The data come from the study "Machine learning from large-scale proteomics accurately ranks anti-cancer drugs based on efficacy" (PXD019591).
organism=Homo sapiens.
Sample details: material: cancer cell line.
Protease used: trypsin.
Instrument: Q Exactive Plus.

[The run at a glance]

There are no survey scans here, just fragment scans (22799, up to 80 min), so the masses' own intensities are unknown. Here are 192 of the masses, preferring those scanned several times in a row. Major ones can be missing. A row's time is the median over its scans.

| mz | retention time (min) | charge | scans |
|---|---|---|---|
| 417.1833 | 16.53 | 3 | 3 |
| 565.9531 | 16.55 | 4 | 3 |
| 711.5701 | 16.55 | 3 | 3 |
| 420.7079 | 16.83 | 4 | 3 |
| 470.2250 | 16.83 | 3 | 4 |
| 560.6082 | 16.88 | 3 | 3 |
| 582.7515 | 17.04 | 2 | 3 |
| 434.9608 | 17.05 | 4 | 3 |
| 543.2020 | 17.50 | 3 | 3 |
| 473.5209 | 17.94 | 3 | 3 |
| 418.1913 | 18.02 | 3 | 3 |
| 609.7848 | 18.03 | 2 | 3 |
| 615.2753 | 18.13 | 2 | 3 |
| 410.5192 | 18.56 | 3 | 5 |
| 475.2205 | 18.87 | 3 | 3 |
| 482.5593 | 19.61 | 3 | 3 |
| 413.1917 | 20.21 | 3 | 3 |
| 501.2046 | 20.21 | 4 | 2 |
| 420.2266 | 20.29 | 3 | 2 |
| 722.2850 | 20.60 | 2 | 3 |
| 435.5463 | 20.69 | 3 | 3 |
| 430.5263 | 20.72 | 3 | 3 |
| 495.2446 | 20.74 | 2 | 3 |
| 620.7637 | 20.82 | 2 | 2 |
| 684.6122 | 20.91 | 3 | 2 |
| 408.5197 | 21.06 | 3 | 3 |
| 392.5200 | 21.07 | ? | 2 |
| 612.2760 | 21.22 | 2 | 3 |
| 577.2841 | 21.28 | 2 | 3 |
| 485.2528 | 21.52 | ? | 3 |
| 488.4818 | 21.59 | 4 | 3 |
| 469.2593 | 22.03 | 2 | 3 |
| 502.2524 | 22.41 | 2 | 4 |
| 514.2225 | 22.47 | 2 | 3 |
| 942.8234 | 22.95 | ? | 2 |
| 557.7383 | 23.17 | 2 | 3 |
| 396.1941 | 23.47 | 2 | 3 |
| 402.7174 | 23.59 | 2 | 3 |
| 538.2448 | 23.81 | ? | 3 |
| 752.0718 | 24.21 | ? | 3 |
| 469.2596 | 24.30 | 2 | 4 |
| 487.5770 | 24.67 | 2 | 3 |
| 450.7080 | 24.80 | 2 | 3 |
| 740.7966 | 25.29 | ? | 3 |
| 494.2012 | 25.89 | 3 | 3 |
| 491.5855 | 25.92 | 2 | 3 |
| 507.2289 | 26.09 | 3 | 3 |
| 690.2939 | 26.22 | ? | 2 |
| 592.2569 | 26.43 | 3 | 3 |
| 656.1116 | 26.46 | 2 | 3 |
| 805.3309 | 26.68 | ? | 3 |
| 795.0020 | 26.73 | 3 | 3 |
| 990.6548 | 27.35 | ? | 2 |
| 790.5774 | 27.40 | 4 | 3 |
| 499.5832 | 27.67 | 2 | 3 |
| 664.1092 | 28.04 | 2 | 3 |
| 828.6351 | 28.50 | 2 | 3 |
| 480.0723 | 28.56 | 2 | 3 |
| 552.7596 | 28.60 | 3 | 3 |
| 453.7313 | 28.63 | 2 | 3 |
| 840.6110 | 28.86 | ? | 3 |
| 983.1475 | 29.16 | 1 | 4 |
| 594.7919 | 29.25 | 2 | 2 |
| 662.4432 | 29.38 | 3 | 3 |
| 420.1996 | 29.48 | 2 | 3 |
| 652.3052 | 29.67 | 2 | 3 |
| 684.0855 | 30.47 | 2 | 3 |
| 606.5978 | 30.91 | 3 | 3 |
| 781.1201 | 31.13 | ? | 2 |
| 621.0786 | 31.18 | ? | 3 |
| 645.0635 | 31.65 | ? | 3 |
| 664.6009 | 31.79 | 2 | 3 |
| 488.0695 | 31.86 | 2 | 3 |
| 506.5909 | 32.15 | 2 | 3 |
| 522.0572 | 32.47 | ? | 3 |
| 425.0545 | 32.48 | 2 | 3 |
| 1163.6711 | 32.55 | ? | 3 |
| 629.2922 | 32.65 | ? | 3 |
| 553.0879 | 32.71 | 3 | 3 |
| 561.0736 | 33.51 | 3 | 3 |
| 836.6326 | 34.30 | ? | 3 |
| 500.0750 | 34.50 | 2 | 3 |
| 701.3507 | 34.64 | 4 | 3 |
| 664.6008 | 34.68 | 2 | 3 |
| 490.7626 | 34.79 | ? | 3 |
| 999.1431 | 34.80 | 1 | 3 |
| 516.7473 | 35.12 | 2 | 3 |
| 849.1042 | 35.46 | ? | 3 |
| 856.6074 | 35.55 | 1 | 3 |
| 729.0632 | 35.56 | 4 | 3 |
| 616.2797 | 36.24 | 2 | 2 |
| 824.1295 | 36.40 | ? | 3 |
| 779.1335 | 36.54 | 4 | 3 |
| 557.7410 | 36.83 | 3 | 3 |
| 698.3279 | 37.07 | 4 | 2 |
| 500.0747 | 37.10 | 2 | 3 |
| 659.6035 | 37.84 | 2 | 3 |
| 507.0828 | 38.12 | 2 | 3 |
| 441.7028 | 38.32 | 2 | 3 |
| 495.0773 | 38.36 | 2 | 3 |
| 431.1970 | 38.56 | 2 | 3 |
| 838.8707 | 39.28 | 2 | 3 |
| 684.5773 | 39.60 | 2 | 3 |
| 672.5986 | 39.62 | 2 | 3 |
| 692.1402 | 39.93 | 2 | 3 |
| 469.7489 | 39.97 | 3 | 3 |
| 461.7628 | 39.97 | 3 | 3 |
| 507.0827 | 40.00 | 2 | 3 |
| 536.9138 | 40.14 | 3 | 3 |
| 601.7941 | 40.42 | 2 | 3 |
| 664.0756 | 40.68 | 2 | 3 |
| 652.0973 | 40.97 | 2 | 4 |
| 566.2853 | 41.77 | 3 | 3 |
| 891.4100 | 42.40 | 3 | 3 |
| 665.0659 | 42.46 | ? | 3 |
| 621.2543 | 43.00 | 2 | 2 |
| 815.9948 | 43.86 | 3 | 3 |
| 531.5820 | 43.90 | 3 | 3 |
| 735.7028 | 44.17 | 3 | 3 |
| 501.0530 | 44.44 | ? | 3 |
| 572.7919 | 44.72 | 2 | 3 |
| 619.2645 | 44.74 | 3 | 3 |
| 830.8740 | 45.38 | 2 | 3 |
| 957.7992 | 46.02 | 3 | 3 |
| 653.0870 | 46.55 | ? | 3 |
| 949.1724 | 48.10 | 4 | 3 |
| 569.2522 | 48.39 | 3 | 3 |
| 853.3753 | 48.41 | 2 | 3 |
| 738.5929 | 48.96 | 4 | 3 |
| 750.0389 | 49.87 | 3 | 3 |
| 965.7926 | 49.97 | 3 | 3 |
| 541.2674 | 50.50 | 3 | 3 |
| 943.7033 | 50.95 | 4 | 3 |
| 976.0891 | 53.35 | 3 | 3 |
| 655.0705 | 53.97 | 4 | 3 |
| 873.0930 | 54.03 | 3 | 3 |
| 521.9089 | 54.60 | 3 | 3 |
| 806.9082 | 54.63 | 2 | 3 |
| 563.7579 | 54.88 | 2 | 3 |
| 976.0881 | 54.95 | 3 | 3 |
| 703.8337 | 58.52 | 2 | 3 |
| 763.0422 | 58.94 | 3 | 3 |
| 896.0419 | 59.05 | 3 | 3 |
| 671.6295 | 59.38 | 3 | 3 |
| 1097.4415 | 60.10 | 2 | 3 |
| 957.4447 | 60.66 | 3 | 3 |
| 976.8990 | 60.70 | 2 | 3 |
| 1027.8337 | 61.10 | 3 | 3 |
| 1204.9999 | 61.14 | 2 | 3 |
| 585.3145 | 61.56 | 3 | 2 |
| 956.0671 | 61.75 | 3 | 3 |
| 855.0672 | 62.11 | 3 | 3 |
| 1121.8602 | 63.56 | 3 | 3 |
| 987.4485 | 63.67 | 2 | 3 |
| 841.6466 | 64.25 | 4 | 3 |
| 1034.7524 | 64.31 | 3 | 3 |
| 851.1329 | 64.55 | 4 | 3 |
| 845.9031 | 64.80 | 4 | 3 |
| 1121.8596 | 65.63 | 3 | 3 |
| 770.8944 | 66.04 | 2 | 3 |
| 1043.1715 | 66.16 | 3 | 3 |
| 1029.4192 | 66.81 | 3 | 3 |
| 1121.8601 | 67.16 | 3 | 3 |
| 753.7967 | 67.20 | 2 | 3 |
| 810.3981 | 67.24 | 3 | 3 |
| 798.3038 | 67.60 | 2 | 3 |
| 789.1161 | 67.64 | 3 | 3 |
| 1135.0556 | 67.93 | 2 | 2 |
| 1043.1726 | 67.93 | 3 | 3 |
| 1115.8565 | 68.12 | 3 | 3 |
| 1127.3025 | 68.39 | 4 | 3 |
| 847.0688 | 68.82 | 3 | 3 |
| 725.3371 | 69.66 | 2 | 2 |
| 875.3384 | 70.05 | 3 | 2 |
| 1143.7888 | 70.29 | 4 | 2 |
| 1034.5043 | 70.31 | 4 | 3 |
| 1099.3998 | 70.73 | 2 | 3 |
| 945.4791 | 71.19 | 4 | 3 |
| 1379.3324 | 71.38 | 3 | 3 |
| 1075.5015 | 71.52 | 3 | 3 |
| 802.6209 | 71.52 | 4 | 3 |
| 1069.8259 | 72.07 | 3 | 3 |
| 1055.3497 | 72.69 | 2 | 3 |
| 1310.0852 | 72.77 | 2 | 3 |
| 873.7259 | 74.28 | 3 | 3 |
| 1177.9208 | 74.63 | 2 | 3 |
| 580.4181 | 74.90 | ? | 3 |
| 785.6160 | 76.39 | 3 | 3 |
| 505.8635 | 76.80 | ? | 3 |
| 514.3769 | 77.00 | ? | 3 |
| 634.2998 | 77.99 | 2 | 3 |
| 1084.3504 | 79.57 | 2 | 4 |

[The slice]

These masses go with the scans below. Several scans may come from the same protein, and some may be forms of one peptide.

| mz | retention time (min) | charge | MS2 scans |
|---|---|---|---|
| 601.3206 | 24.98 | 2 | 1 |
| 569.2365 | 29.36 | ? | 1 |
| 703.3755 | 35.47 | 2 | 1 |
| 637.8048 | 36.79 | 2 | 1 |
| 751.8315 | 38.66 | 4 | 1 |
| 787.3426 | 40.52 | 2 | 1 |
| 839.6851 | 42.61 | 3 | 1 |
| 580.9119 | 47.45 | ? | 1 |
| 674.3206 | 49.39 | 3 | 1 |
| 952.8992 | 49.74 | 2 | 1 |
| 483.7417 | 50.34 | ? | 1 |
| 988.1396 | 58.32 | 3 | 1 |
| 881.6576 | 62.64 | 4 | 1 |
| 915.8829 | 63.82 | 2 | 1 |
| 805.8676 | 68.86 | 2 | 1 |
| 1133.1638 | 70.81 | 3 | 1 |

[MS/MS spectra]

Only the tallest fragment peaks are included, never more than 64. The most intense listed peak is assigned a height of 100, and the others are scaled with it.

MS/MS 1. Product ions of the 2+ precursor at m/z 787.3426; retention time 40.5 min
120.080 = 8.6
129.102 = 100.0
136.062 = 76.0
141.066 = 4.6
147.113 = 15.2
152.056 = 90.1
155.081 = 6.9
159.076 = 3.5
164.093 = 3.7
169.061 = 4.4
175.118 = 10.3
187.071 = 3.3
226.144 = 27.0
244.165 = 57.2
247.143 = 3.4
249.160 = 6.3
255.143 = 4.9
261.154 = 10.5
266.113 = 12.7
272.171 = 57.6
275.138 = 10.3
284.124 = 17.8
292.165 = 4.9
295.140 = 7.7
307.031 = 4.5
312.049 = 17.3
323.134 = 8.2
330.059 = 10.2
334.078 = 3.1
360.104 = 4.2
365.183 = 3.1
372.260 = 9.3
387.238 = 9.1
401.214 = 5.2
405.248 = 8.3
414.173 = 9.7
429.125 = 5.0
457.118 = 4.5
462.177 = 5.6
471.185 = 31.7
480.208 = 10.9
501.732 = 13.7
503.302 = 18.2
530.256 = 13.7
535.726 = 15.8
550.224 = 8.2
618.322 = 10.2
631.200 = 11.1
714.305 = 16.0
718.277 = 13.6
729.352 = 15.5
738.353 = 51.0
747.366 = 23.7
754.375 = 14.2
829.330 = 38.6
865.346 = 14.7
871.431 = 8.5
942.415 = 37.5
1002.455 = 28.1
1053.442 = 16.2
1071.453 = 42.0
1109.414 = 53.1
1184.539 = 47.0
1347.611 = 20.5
Peak identities: 175.12 (y(1)+) | 255.14 (y(2)-NH3+) | 272.17 (y(2)+) | 275.14 (b(2)-NH3+) | 292.17 (b(2)+) | 387.24 (b(3)-H2O+) | 401.21 (y(3)+) | 405.25 (b(3)+) | 530.26 (y(4)+) | 714.31 (y(6)-H3PO4+) | 738.35 (p-H3PO4++) | 829.33 (y(7)-H3PO4+) | 942.42 (y(8)-H3PO4+) | 1071.45 (y(9)-H3PO4+) | 1184.54 (y(10)-H3PO4+) | 1347.61 (y(11)-H3PO4+)
Matches:
* KYIEIDS[Phospho]DEEPR (secure, 99%)

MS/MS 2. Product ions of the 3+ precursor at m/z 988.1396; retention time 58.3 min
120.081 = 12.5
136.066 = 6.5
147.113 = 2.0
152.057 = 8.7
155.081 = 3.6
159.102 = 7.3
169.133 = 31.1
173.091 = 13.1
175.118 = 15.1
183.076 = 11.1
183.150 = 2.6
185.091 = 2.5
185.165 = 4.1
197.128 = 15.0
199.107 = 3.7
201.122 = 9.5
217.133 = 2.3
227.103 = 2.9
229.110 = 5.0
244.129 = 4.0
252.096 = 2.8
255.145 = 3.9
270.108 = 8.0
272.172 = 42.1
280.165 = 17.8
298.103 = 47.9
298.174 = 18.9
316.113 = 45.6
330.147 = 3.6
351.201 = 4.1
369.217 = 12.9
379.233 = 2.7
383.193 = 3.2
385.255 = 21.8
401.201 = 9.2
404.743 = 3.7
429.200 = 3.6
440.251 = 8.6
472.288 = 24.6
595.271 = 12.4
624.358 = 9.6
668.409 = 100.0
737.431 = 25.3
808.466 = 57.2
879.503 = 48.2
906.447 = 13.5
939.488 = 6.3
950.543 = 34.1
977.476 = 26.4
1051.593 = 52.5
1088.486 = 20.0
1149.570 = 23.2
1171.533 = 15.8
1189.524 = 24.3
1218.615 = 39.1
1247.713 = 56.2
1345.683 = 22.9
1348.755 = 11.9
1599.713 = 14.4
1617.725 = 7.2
Peak identities: 120.08 (imm(F)) | 169.13 (int. PV-CO) | 173.09 (a(2)+) | 175.12 (y(1)+) | 183.08 (b(2)-H2O+) | 197.13 (int. PV) | 199.11 (int. TP) | 201.12 (int. VT) | 244.13 (int. TAA) | 255.15 (y(2)-NH3+) | 272.17 (y(2)+) | 280.17 (int. TPV-H2O) | 298.10 (b(3)-H2O+) | 298.17 (int. TPV) | 316.11 (b(3)+) | 330.15 (int. PMT) | 369.22 (y(7)-H3PO4++) | 385.26 (y(3)+) | 401.20 (a(4)+) | 404.74 (y(8)-H3PO4++) | 429.20 (b(4)+) | 440.25 (y(9)-H3PO4++) | 472.29 (y(4)+) | 624.36 (y(13)-H3PO4++) | 668.41 (y(6)+) | 737.43 (y(7)-H3PO4+) | 808.47 (y(8)-H3PO4+) | 879.50 (y(9)-H3PO4+) | 906.45 (y(8)+) | 939.49 (y(19)-H3PO4++) | 950.54 (y(10)-H3PO4+) | 977.48 (y(9)+) | 1051.59 (y(11)-H3PO4+) | 1149.57 (y(11)+) | 1218.62 (y(25)-H3PO4++) | 1247.71 (y(13)-H3PO4+) | 1345.68 (y(13)+) | 1348.76 (y(14)-H3PO4+) | 1599.71 (b(16)-H2O+) | 1617.73 (b(16)+)
Matches:
* EADLPMTAASHSSAFTPVTAAAS[Phospho]PVSLPR (secure, 99%)

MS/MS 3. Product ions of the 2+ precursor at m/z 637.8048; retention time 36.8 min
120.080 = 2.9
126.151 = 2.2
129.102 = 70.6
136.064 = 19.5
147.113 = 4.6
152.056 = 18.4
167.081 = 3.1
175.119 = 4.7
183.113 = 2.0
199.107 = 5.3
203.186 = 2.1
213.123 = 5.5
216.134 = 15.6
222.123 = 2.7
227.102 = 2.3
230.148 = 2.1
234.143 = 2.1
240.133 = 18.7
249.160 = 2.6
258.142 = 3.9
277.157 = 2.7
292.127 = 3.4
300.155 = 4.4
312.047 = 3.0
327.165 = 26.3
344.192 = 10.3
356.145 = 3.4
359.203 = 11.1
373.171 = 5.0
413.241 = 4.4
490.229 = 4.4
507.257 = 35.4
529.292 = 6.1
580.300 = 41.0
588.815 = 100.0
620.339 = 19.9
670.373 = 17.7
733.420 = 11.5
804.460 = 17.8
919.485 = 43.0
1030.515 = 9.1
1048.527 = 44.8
Peak identities: 129.10 (y(1)-H2O+) | 147.11 (y(1)+) | 216.13 (y(2)-H3PO4+) | 230.15 (a(2)+) | 240.13 (b(2)-H2O+) | 249.16 (int. LY-CO) | 258.14 (b(2)+) | 277.16 (int. LY) | 292.13 (int. YQ) | 300.16 (int. DAL) | 344.19 (y(3)-H3PO4+) | 356.15 (b(3)-NH3+) | 373.17 (b(3)+) | 413.24 (int. DALL) | 507.26 (y(4)-H3PO4+) | 588.82 (p-H3PO4++) | 620.34 (y(5)-H3PO4+) | 670.37 (b(6)+) | 733.42 (y(6)-H3PO4+) | 804.46 (y(7)-H3PO4+) | 919.49 (y(8)-H3PO4+) | 1030.52 (b(9)-H3PO4+) | 1048.53 (y(9)-H3PO4+)
Matches:
* KEDALLYQS[Phospho]K (secure, 99%)

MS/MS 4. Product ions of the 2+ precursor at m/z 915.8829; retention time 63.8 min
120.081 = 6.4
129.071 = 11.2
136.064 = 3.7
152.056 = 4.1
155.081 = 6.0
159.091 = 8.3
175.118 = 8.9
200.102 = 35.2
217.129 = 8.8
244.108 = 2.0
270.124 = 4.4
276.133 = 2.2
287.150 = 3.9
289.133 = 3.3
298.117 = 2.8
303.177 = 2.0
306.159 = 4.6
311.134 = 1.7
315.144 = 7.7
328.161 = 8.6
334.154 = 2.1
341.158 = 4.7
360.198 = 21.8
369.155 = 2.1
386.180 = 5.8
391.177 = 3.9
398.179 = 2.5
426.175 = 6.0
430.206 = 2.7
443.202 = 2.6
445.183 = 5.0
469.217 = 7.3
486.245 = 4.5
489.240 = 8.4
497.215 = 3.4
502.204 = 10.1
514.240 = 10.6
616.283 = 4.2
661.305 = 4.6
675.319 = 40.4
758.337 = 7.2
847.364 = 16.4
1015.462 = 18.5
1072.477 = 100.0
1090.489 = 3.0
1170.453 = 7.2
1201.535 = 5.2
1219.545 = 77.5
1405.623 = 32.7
Peak identities: 120.08 (imm(F)) | 159.09 (imm(W)) | 175.12 (y(1)+) | 200.10 (b(3)+) | 287.15 (int. QW-CO) | 303.18 (y(2)+) | 306.16 (int. WF-CO) | 311.13 (b(4)-NH3+) | 315.14 (int. QW) | 328.16 (b(4)+) | 334.15 (int. WF) | 360.20 (y(3)+) | 386.18 (int. AQW) | 391.18 (int. WFG) | 486.25 (a(5)+) | 489.24 (y(4)+) | 497.22 (b(5)-NH3+) | 514.24 (b(5)+) | 661.31 (b(6)+) | 675.32 (y(5)+) | 847.36 (y(7)+) | 1015.46 (y(9)-H3PO4+) | 1072.48 (y(10)-H3PO4+) | 1170.45 (y(10)+) | 1219.55 (y(11)-H3PO4+) | 1405.62 (y(12)-H3PO4+)
Matches:
* GAAQWFGVS[Phospho]GDWEGQR (secure, 99%)

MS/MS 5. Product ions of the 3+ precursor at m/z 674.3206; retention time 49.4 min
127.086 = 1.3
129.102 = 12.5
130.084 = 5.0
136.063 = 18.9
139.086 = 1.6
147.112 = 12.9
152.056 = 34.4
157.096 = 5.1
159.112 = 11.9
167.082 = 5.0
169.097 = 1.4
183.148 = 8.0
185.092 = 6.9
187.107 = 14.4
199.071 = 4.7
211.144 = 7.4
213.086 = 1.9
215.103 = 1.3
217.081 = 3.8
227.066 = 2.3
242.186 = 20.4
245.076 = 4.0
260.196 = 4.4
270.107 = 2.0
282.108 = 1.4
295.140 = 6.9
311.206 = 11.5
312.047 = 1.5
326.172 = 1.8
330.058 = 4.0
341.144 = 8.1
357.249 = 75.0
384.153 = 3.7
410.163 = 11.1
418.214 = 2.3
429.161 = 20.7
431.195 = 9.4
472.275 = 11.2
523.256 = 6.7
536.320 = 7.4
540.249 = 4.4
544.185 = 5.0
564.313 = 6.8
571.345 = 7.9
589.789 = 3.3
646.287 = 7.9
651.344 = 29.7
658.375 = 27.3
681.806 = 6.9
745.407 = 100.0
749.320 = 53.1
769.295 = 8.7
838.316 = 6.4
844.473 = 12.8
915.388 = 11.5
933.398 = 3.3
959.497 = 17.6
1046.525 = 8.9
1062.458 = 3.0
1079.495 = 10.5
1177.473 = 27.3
Peak identities: 129.10 (y(1)-H2O+) | 130.08 (y(1)-NH3+) | 147.11 (y(1)+) | 157.10 (int. PS-CO) | 159.11 (int. VS-CO) | 167.08 (int. PS-H2O) | 169.10 (int. VS-H2O) | 183.15 (int. PL-CO) | 185.09 (int. PS) | 187.11 (int. VS) | 199.07 (int. SE-H2O) | 211.14 (int. PL) | 213.09 (int. DP) | 215.10 (int. DV) | 217.08 (int. SE) | 227.07 (int. ED-H2O) | 242.19 (b(2)+) | 245.08 (int. ED) | 260.20 (y(2)+) | 311.21 (b(3)-H3PO4+) | 326.17 (b(6)-H3PO4++) | 341.14 (int. PQD) | 357.25 (y(3)+) | 418.21 (b(8)-H3PO4++) | 429.16 (int. DPSE) | 472.28 (y(4)+) | 536.32 (b(5)-H3PO4+) | 540.25 (b(10)-H3PO4++) | 571.35 (y(5)+) | 589.79 (b(11)-H3PO4++) | 651.34 (b(6)-H3PO4+) | 658.38 (y(6)+) | 745.41 (y(7)+) | 749.32 (b(6)+) | 844.47 (y(8)+) | 915.39 (b(8)-H2O+) | 933.40 (b(8)+) | 959.50 (y(9)+) | 1079.50 (b(10)-H3PO4+) | 1177.47 (b(10)+)
Matches:
* KLS[Phospho]PQDPSEDVSSVDPLK (secure, 99%)

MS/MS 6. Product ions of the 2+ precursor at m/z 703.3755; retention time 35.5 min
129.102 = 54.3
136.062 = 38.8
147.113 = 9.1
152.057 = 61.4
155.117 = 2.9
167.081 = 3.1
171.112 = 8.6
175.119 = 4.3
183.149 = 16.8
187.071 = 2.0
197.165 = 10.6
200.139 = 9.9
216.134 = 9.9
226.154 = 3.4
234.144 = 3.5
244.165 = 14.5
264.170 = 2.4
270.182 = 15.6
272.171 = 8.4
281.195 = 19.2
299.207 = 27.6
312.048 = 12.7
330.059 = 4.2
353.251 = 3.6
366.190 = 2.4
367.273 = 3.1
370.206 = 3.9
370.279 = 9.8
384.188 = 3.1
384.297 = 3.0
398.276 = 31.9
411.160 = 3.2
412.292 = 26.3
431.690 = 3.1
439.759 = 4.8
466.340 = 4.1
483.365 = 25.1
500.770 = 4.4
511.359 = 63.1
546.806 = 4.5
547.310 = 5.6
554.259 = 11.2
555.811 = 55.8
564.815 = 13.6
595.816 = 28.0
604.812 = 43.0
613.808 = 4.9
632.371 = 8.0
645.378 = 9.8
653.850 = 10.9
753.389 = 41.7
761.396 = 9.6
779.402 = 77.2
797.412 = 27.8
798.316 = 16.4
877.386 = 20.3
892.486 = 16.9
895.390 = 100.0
Peak identities: 129.10 (y(1)-H2O+) | 147.11 (y(1)+) | 200.14 (b(2)+) | 226.15 (y(2)-H2O+) | 244.17 (y(2)+) | 270.18 (int. AVV) | 281.20 (b(3)-H2O+) | 299.21 (b(3)+) | 370.28 (a(4)+) | 384.19 (int. PGGTA) | 398.28 (b(4)+) | 411.16 (y(3)+) | 483.37 (a(5)+) | 511.36 (b(5)+) | 797.41 (y(9)-H3PO4+) | 877.39 (y(9)-H2O+) | 895.39 (y(9)+)
Matches:
* KAVVLPGGTATS[Phospho]PK (favoured, 70%)
* KAVVLPGGT[Phospho]ATSPK (outside chance, 15%)
* KAVVLPGGTAT[Phospho]SPK (outside chance, 10%)
Localization is not certain.

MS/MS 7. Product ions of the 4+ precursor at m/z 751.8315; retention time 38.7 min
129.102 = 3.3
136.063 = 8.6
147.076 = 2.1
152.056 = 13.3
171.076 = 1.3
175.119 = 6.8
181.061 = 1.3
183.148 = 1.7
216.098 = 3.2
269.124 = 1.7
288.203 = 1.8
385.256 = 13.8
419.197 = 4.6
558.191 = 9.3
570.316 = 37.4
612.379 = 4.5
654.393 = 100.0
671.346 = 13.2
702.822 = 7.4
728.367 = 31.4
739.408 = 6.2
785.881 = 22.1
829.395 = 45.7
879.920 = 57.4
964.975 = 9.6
Peak identities: 175.12 (y(1)+) | 216.10 (b(2)+) | 269.12 (int. PNG) | 288.20 (y(2)+) | 558.19 (b(10)-H2O++) | 570.32 (y(10)++) | 612.38 (y(5)+) | 671.35 (y(12)++) | 728.37 (y(13)++) | 785.88 (y(14)++) | 829.40 (y(15)++) | 879.92 (y(16)++) | 964.98 (y(18)++)
Matches:
* QSSEEHS[Phospho]PNGLTSDNSDGQGERPLNLR (favoured, 65%)
* QSS[Phospho]EEHSPNGLTSDNSDGQGERPLNLR (outside chance, 20%)
Localization is not certain.

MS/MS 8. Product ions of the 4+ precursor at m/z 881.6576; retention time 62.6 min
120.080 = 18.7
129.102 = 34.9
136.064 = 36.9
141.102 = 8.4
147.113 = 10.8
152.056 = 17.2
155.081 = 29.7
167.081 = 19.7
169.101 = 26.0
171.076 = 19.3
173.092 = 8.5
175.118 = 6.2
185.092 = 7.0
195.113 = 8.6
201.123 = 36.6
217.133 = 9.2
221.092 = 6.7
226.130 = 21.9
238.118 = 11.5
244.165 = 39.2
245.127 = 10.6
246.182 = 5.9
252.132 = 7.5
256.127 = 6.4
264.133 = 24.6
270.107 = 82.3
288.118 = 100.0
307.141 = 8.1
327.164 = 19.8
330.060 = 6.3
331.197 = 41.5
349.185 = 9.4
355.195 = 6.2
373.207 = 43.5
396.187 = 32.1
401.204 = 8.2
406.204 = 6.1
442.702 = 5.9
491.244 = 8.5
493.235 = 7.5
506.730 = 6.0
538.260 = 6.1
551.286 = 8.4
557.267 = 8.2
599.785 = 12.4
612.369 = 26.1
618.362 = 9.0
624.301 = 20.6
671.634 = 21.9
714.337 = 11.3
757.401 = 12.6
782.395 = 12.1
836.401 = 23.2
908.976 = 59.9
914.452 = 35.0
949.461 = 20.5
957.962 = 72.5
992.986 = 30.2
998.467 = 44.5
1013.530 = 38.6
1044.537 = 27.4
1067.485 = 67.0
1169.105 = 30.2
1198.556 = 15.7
Peak identities: 120.08 (imm(F)) | 129.10 (y(1)-H2O+) | 147.11 (y(1)+) | 155.08 (b(2)-H2O+) | 173.09 (b(2)+) | 238.12 (int. PAS-H2O) | 244.17 (y(2)+) | 256.13 (int. PAS) | 270.11 (b(3)-H2O+) | 288.12 (b(3)+) | 327.16 (int. PASA) | 331.20 (y(3)+) | 373.21 (a(4)+) | 401.20 (b(4)+) | 551.29 (b(6)-H2O+) | 599.79 (y(11)++) | 612.37 (y(6)+) | 671.63 (y(17)+++) | 957.96 (y(17)-H3PO4++) | 1198.56 (y(11)+)
Matches:
* ATDIPASAS[Phospho]PPPVAGVPFFKQS[Phospho]PGHQS[Phospho]PLASPK (favoured, 75%)
* ATDIPAS[Phospho]ASPPPVAGVPFFKQS[Phospho]PGHQS[Phospho]PLASPK (outside chance, 10%)
Localization is not certain.

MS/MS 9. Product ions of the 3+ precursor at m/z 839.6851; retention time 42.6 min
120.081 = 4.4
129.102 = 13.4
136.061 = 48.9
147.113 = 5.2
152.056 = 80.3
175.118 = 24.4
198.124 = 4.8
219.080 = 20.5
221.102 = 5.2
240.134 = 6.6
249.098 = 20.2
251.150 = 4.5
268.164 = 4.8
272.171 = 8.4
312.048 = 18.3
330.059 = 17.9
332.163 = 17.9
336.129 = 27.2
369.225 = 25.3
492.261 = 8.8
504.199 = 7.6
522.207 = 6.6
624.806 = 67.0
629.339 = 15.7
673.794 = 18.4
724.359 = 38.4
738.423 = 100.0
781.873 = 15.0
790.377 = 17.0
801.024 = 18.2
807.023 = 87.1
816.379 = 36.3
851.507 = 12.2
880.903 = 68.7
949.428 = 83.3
Peak identities: 120.08 (imm(F)) | 175.12 (y(1)+) | 221.10 (a(2)+) | 249.10 (b(2)+) | 336.13 (b(3)+) | 492.26 (y(8)++) | 504.20 (b(4)-H2O+) | 522.21 (b(4)+) | 724.36 (y(12)++) | 781.87 (y(13)++) | 807.02 (p-H3PO4+++) | 816.38 (y(14)-H3PO4++) | 880.90 (y(15)-H3PO4++) | 949.43 (y(16)-H3PO4++)
Matches:
* [Gln->pyro-Glu]-QHSWHES[Phospho]DSFTENAPC[Carbamidomethyl]RPLR (probable, 90%)

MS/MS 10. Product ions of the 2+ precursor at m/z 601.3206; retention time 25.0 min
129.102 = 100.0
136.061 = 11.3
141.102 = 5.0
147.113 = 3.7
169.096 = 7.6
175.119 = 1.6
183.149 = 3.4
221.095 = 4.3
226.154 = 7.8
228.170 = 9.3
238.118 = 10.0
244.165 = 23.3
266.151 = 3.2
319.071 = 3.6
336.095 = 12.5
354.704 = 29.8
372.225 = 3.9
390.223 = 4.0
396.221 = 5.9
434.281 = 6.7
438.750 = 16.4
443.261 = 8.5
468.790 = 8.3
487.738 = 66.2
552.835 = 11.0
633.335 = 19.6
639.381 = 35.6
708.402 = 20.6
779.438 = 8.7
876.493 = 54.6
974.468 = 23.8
Peak identities: 129.10 (y(1)-H2O+) | 141.10 (int. PA-CO) | 147.11 (y(1)+) | 169.10 (int. PA) | 226.15 (y(2)-H2O+) | 228.17 (b(2)+) | 244.17 (y(2)+) | 336.10 (int. PAS[Phospho]) | 354.70 (y(7)-H3PO4++) | 372.23 (y(3)+) | 390.22 (y(8)-H3PO4++) | 396.22 (int. PVAQ) | 438.75 (y(9)-H3PO4++) | 443.26 (y(4)+) | 487.74 (y(9)++) | 639.38 (y(6)+) | 708.40 (y(7)-H3PO4+) | 779.44 (y(8)-H3PO4+) | 876.49 (y(9)-H3PO4+) | 974.47 (y(9)+)
Matches:
* VKPAS[Phospho]PVAQPK (secure, 99%)

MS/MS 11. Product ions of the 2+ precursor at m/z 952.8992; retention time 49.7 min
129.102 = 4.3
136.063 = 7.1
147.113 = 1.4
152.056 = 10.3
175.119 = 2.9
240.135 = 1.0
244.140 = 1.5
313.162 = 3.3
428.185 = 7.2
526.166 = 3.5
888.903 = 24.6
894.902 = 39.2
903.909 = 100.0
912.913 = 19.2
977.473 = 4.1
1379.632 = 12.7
Peak identities: 175.12 (y(1)+) | 244.14 (b(2)+) | 313.16 (b(3)-H3PO4+) | 428.19 (b(4)-H3PO4+) | 526.17 (b(4)+) | 903.91 (p-H3PO4++) | 977.47 (y(9)+) | 1379.63 (y(12)+)
Matches:
* RSS[Phospho]DSWEVWGSASTNR (favoured, 75%)
* RS[Phospho]SDSWEVWGSASTNR (outside chance, 15%)
Localization is not certain.

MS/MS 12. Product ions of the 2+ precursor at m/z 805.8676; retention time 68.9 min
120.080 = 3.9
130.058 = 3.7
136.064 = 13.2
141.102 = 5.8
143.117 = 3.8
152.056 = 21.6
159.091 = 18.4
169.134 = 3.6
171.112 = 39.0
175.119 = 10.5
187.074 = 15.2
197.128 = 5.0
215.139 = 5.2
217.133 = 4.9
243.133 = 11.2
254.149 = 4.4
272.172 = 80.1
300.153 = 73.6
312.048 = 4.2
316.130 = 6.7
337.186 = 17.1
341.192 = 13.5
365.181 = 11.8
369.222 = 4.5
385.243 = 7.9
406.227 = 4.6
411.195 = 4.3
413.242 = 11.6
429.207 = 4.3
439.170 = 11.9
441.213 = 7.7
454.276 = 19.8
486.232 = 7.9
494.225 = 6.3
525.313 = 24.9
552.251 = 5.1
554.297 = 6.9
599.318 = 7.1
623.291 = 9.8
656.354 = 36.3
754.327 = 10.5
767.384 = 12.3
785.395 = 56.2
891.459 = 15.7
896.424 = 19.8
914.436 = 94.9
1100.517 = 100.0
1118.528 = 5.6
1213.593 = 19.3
Peak identities: 143.12 (a(2)+) | 159.09 (imm(W)) | 171.11 (b(2)+) | 175.12 (y(1)+) | 215.14 (int. EL-CO) | 243.13 (int. EL) | 272.17 (y(2)+) | 300.15 (b(3)+) | 316.13 (int. WE) | 341.19 (y(3)-H3PO4+) | 385.24 (a(4)+) | 413.24 (b(4)+) | 439.17 (y(3)+) | 454.28 (y(4)-H3PO4+) | 486.23 (int. GELW) | 525.31 (y(5)-H3PO4+) | 552.25 (y(4)+) | 599.32 (b(5)+) | 623.29 (y(5)+) | 656.35 (y(6)-H3PO4+) | 754.33 (y(6)+) | 785.40 (y(7)-H3PO4+) | 914.44 (y(8)-H3PO4+) | 1100.52 (y(9)-H3PO4+) | 1213.59 (y(10)-H3PO4+)
Matches:
* LGELWEEMALS[Phospho]PR (secure, 99%)

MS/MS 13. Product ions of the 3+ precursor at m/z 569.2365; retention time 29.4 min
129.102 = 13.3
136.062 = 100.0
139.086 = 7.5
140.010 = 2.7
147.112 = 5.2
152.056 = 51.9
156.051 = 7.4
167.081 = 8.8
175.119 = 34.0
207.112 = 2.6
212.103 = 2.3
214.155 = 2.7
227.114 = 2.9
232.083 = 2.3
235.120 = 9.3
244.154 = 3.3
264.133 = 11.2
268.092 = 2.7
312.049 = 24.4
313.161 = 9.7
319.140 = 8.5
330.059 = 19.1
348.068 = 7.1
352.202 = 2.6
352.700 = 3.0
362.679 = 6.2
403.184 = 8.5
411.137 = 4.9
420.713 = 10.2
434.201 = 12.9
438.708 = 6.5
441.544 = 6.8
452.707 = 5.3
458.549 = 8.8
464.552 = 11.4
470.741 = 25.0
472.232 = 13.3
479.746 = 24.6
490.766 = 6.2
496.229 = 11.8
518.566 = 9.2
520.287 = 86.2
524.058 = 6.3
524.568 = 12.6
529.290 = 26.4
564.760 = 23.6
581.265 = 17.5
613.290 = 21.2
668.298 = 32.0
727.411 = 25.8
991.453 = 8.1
Peak identities: 175.12 (y(1)+) | 403.18 (y(7)++) | 434.20 (y(4)+) | 441.54 (y(12)+++) | 496.23 (y(9)++) | 564.76 (y(10)++) | 581.27 (y(5)+) | 613.29 (y(11)++) | 668.30 (y(6)+) | 991.45 (y(9)+)
Matches:
* ESS[Phospho]PPHSVHSFSGDR (favoured, 75%)
* ES[Phospho]SPPHSVHSFSGDR (outside chance, 20%)
Localization is not certain.

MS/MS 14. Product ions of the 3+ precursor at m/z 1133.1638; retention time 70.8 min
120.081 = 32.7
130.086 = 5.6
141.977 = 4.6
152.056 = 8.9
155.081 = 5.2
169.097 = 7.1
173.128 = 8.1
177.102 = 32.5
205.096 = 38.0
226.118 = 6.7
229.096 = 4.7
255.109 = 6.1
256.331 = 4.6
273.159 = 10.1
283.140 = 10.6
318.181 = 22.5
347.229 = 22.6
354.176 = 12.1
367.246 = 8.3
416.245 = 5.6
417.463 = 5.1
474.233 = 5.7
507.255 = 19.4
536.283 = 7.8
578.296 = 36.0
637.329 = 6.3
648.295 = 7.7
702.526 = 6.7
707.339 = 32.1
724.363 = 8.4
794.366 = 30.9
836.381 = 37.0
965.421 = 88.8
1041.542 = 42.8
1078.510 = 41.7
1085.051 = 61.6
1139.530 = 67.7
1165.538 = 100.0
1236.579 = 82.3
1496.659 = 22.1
Peak identities: 120.08 (imm(F)) | 130.09 (y(1)-NH3+) | 169.10 (int. PA) | 177.10 (a(2)+) | 205.10 (b(2)+) | 283.14 (int. PAN) | 318.18 (b(3)+) | 347.23 (y(3)+) | 354.18 (y(6)++) | 367.25 (int. PLR) | 474.23 (b(5)-H2O+) | 507.26 (y(4)+) | 578.30 (y(5)+) | 707.34 (y(6)+) | 836.38 (y(7)+) | 965.42 (y(8)+) | 1041.54 (b(11)-H3PO4+) | 1078.51 (y(9)+) | 1139.53 (b(11)+) | 1165.54 (y(10)+) | 1236.58 (b(12)+) | 1496.66 (y(13)+)
Matches:
* GFLSSGGS[Phospho]PLRPANAS[Phospho]LEEMASLEEEAC[Carbamidomethyl]SLK (favoured, 70%)
* GFLSS[Phospho]GGSPLRPANAS[Phospho]LEEMASLEEEAC[Carbamidomethyl]SLK (outside chance, 10%)
* GFLS[Phospho]SGGSPLRPANAS[Phospho]LEEMASLEEEAC[Carbamidomethyl]SLK (outside chance, 5%)
Localization is not certain.

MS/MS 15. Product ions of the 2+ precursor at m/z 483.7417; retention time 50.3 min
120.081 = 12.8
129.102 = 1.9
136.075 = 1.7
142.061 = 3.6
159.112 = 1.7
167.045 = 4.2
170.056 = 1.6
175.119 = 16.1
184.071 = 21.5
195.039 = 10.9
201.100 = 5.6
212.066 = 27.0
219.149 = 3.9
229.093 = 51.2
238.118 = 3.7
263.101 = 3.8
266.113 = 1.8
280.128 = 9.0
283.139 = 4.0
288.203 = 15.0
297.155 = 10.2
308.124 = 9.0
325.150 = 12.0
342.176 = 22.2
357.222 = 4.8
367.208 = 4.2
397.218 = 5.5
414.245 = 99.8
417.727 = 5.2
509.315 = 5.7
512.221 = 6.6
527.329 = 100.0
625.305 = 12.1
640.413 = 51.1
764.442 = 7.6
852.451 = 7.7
Peak identities: 175.12 (y(1)+) | 201.10 (a(2)+) | 212.07 (b(2)-NH3+) | 229.09 (b(2)+) | 288.20 (y(2)+) | 325.15 (b(3)-NH3+) | 342.18 (b(3)+) | 357.22 (y(3)-H3PO4+) | 414.25 (y(4)-H3PO4+) | 512.22 (y(4)+) | 527.33 (y(5)-H3PO4+) | 625.31 (y(5)+) | 640.41 (y(6)-H3PO4+)
Matches:
* NNLLGS[Phospho]LR (secure, 99%)

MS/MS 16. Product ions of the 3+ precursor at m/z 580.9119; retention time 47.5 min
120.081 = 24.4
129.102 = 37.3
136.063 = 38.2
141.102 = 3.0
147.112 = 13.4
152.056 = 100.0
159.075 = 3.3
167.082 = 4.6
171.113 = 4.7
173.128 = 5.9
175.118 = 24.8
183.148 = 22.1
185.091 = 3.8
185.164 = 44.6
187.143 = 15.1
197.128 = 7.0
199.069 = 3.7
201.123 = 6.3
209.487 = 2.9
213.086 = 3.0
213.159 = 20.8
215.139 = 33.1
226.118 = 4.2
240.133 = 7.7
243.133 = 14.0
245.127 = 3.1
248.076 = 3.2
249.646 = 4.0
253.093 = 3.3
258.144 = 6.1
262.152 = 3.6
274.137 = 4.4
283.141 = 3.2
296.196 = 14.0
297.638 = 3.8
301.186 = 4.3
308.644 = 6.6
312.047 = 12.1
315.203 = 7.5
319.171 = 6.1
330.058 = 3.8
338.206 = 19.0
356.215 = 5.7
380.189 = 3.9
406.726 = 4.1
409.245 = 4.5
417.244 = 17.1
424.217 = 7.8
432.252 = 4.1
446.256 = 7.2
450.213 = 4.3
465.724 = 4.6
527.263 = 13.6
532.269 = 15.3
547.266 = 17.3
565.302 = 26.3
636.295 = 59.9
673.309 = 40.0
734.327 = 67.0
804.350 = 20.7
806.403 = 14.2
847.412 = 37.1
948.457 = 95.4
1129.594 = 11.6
Peak identities: 120.08 (imm(F)) | 175.12 (y(1)+) | 245.13 (b(2)+) | 262.15 (y(2)+) | 274.14 (y(5)++) | 308.64 (y(6)-H3PO4++) | 319.17 (y(3)+) | 450.21 (y(4)+) | 527.26 (b(5)+) | 547.27 (y(5)+) | 673.31 (y(7)-H3PO4+) | 804.35 (y(8)-H3PO4+)
Matches:
* FPQGPPSQMGS[Phospho]PMGSR (secure, 99%)

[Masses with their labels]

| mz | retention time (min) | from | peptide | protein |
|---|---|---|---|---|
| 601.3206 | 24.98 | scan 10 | VKPAS[Phospho]PVAQPK | RBM33 |
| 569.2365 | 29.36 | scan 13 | ESS[Phospho]PPHSVHSFSGDR (site uncertain) | PEG3 (or a close relative) |
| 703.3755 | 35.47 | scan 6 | KAVVLPGGTATS[Phospho]PK (site uncertain) | ZNF687 |
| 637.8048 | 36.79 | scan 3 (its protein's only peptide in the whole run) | KEDALLYQS[Phospho]K | EMD (rests on one peptide) |
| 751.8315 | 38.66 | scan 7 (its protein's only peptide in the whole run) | QSSEEHS[Phospho]PNGLTSDNSDGQGERPLNLR (site uncertain) | NAB1 (rests on one peptide) |
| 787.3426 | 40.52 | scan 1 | KYIEIDS[Phospho]DEEPR | SDAD1 |
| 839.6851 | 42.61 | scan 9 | [Gln->pyro-Glu]-QHSWHES[Phospho]DSFTENAPC[Carbamidomethyl]RPLR | GPATCH2L |
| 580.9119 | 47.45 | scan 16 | FPQGPPSQMGS[Phospho]PMGSR | PSPC1 |
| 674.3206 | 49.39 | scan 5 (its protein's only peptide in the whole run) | KLS[Phospho]PQDPSEDVSSVDPLK | HS1BP3 (rests on one peptide) |
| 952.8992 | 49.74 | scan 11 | RSS[Phospho]DSWEVWGSASTNR (site uncertain) | ARFGAP1 |
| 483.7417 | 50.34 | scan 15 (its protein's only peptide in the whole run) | NNLLGS[Phospho]LR | DDHD2 (rests on one peptide) |
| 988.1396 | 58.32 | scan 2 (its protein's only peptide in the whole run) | EADLPMTAASHSSAFTPVTAAAS[Phospho]PVSLPR | DCAF1 (rests on one peptide) |
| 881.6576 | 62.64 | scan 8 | ATDIPASAS[Phospho]PPPVAGVPFFKQS[Phospho]PGHQS[Phospho]PLASPK (site uncertain) | ZNF687 |
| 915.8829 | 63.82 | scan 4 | GAAQWFGVS[Phospho]GDWEGQR | RHBDF2 |
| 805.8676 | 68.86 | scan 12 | LGELWEEMALS[Phospho]PR | GPATCH2L |
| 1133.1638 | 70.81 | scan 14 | GFLSSGGS[Phospho]PLRPANAS[Phospho]LEEMASLEEEAC[Carbamidomethyl]SLK (site uncertain) | TATDN2 |

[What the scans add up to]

- Scans 6 and 8: 2 peptides of Zinc finger protein 687 (ZNF687, Q8N1G0). These scans cover residues 245-277 and 422-435 of its 1237 residues.
- Scans 9 and 12: 2 peptides of G patch domain-containing protein 2-like (GPATCH2L, Q9NWQ4). These scans cover residues 21-33 and 108-127 of its 482 residues.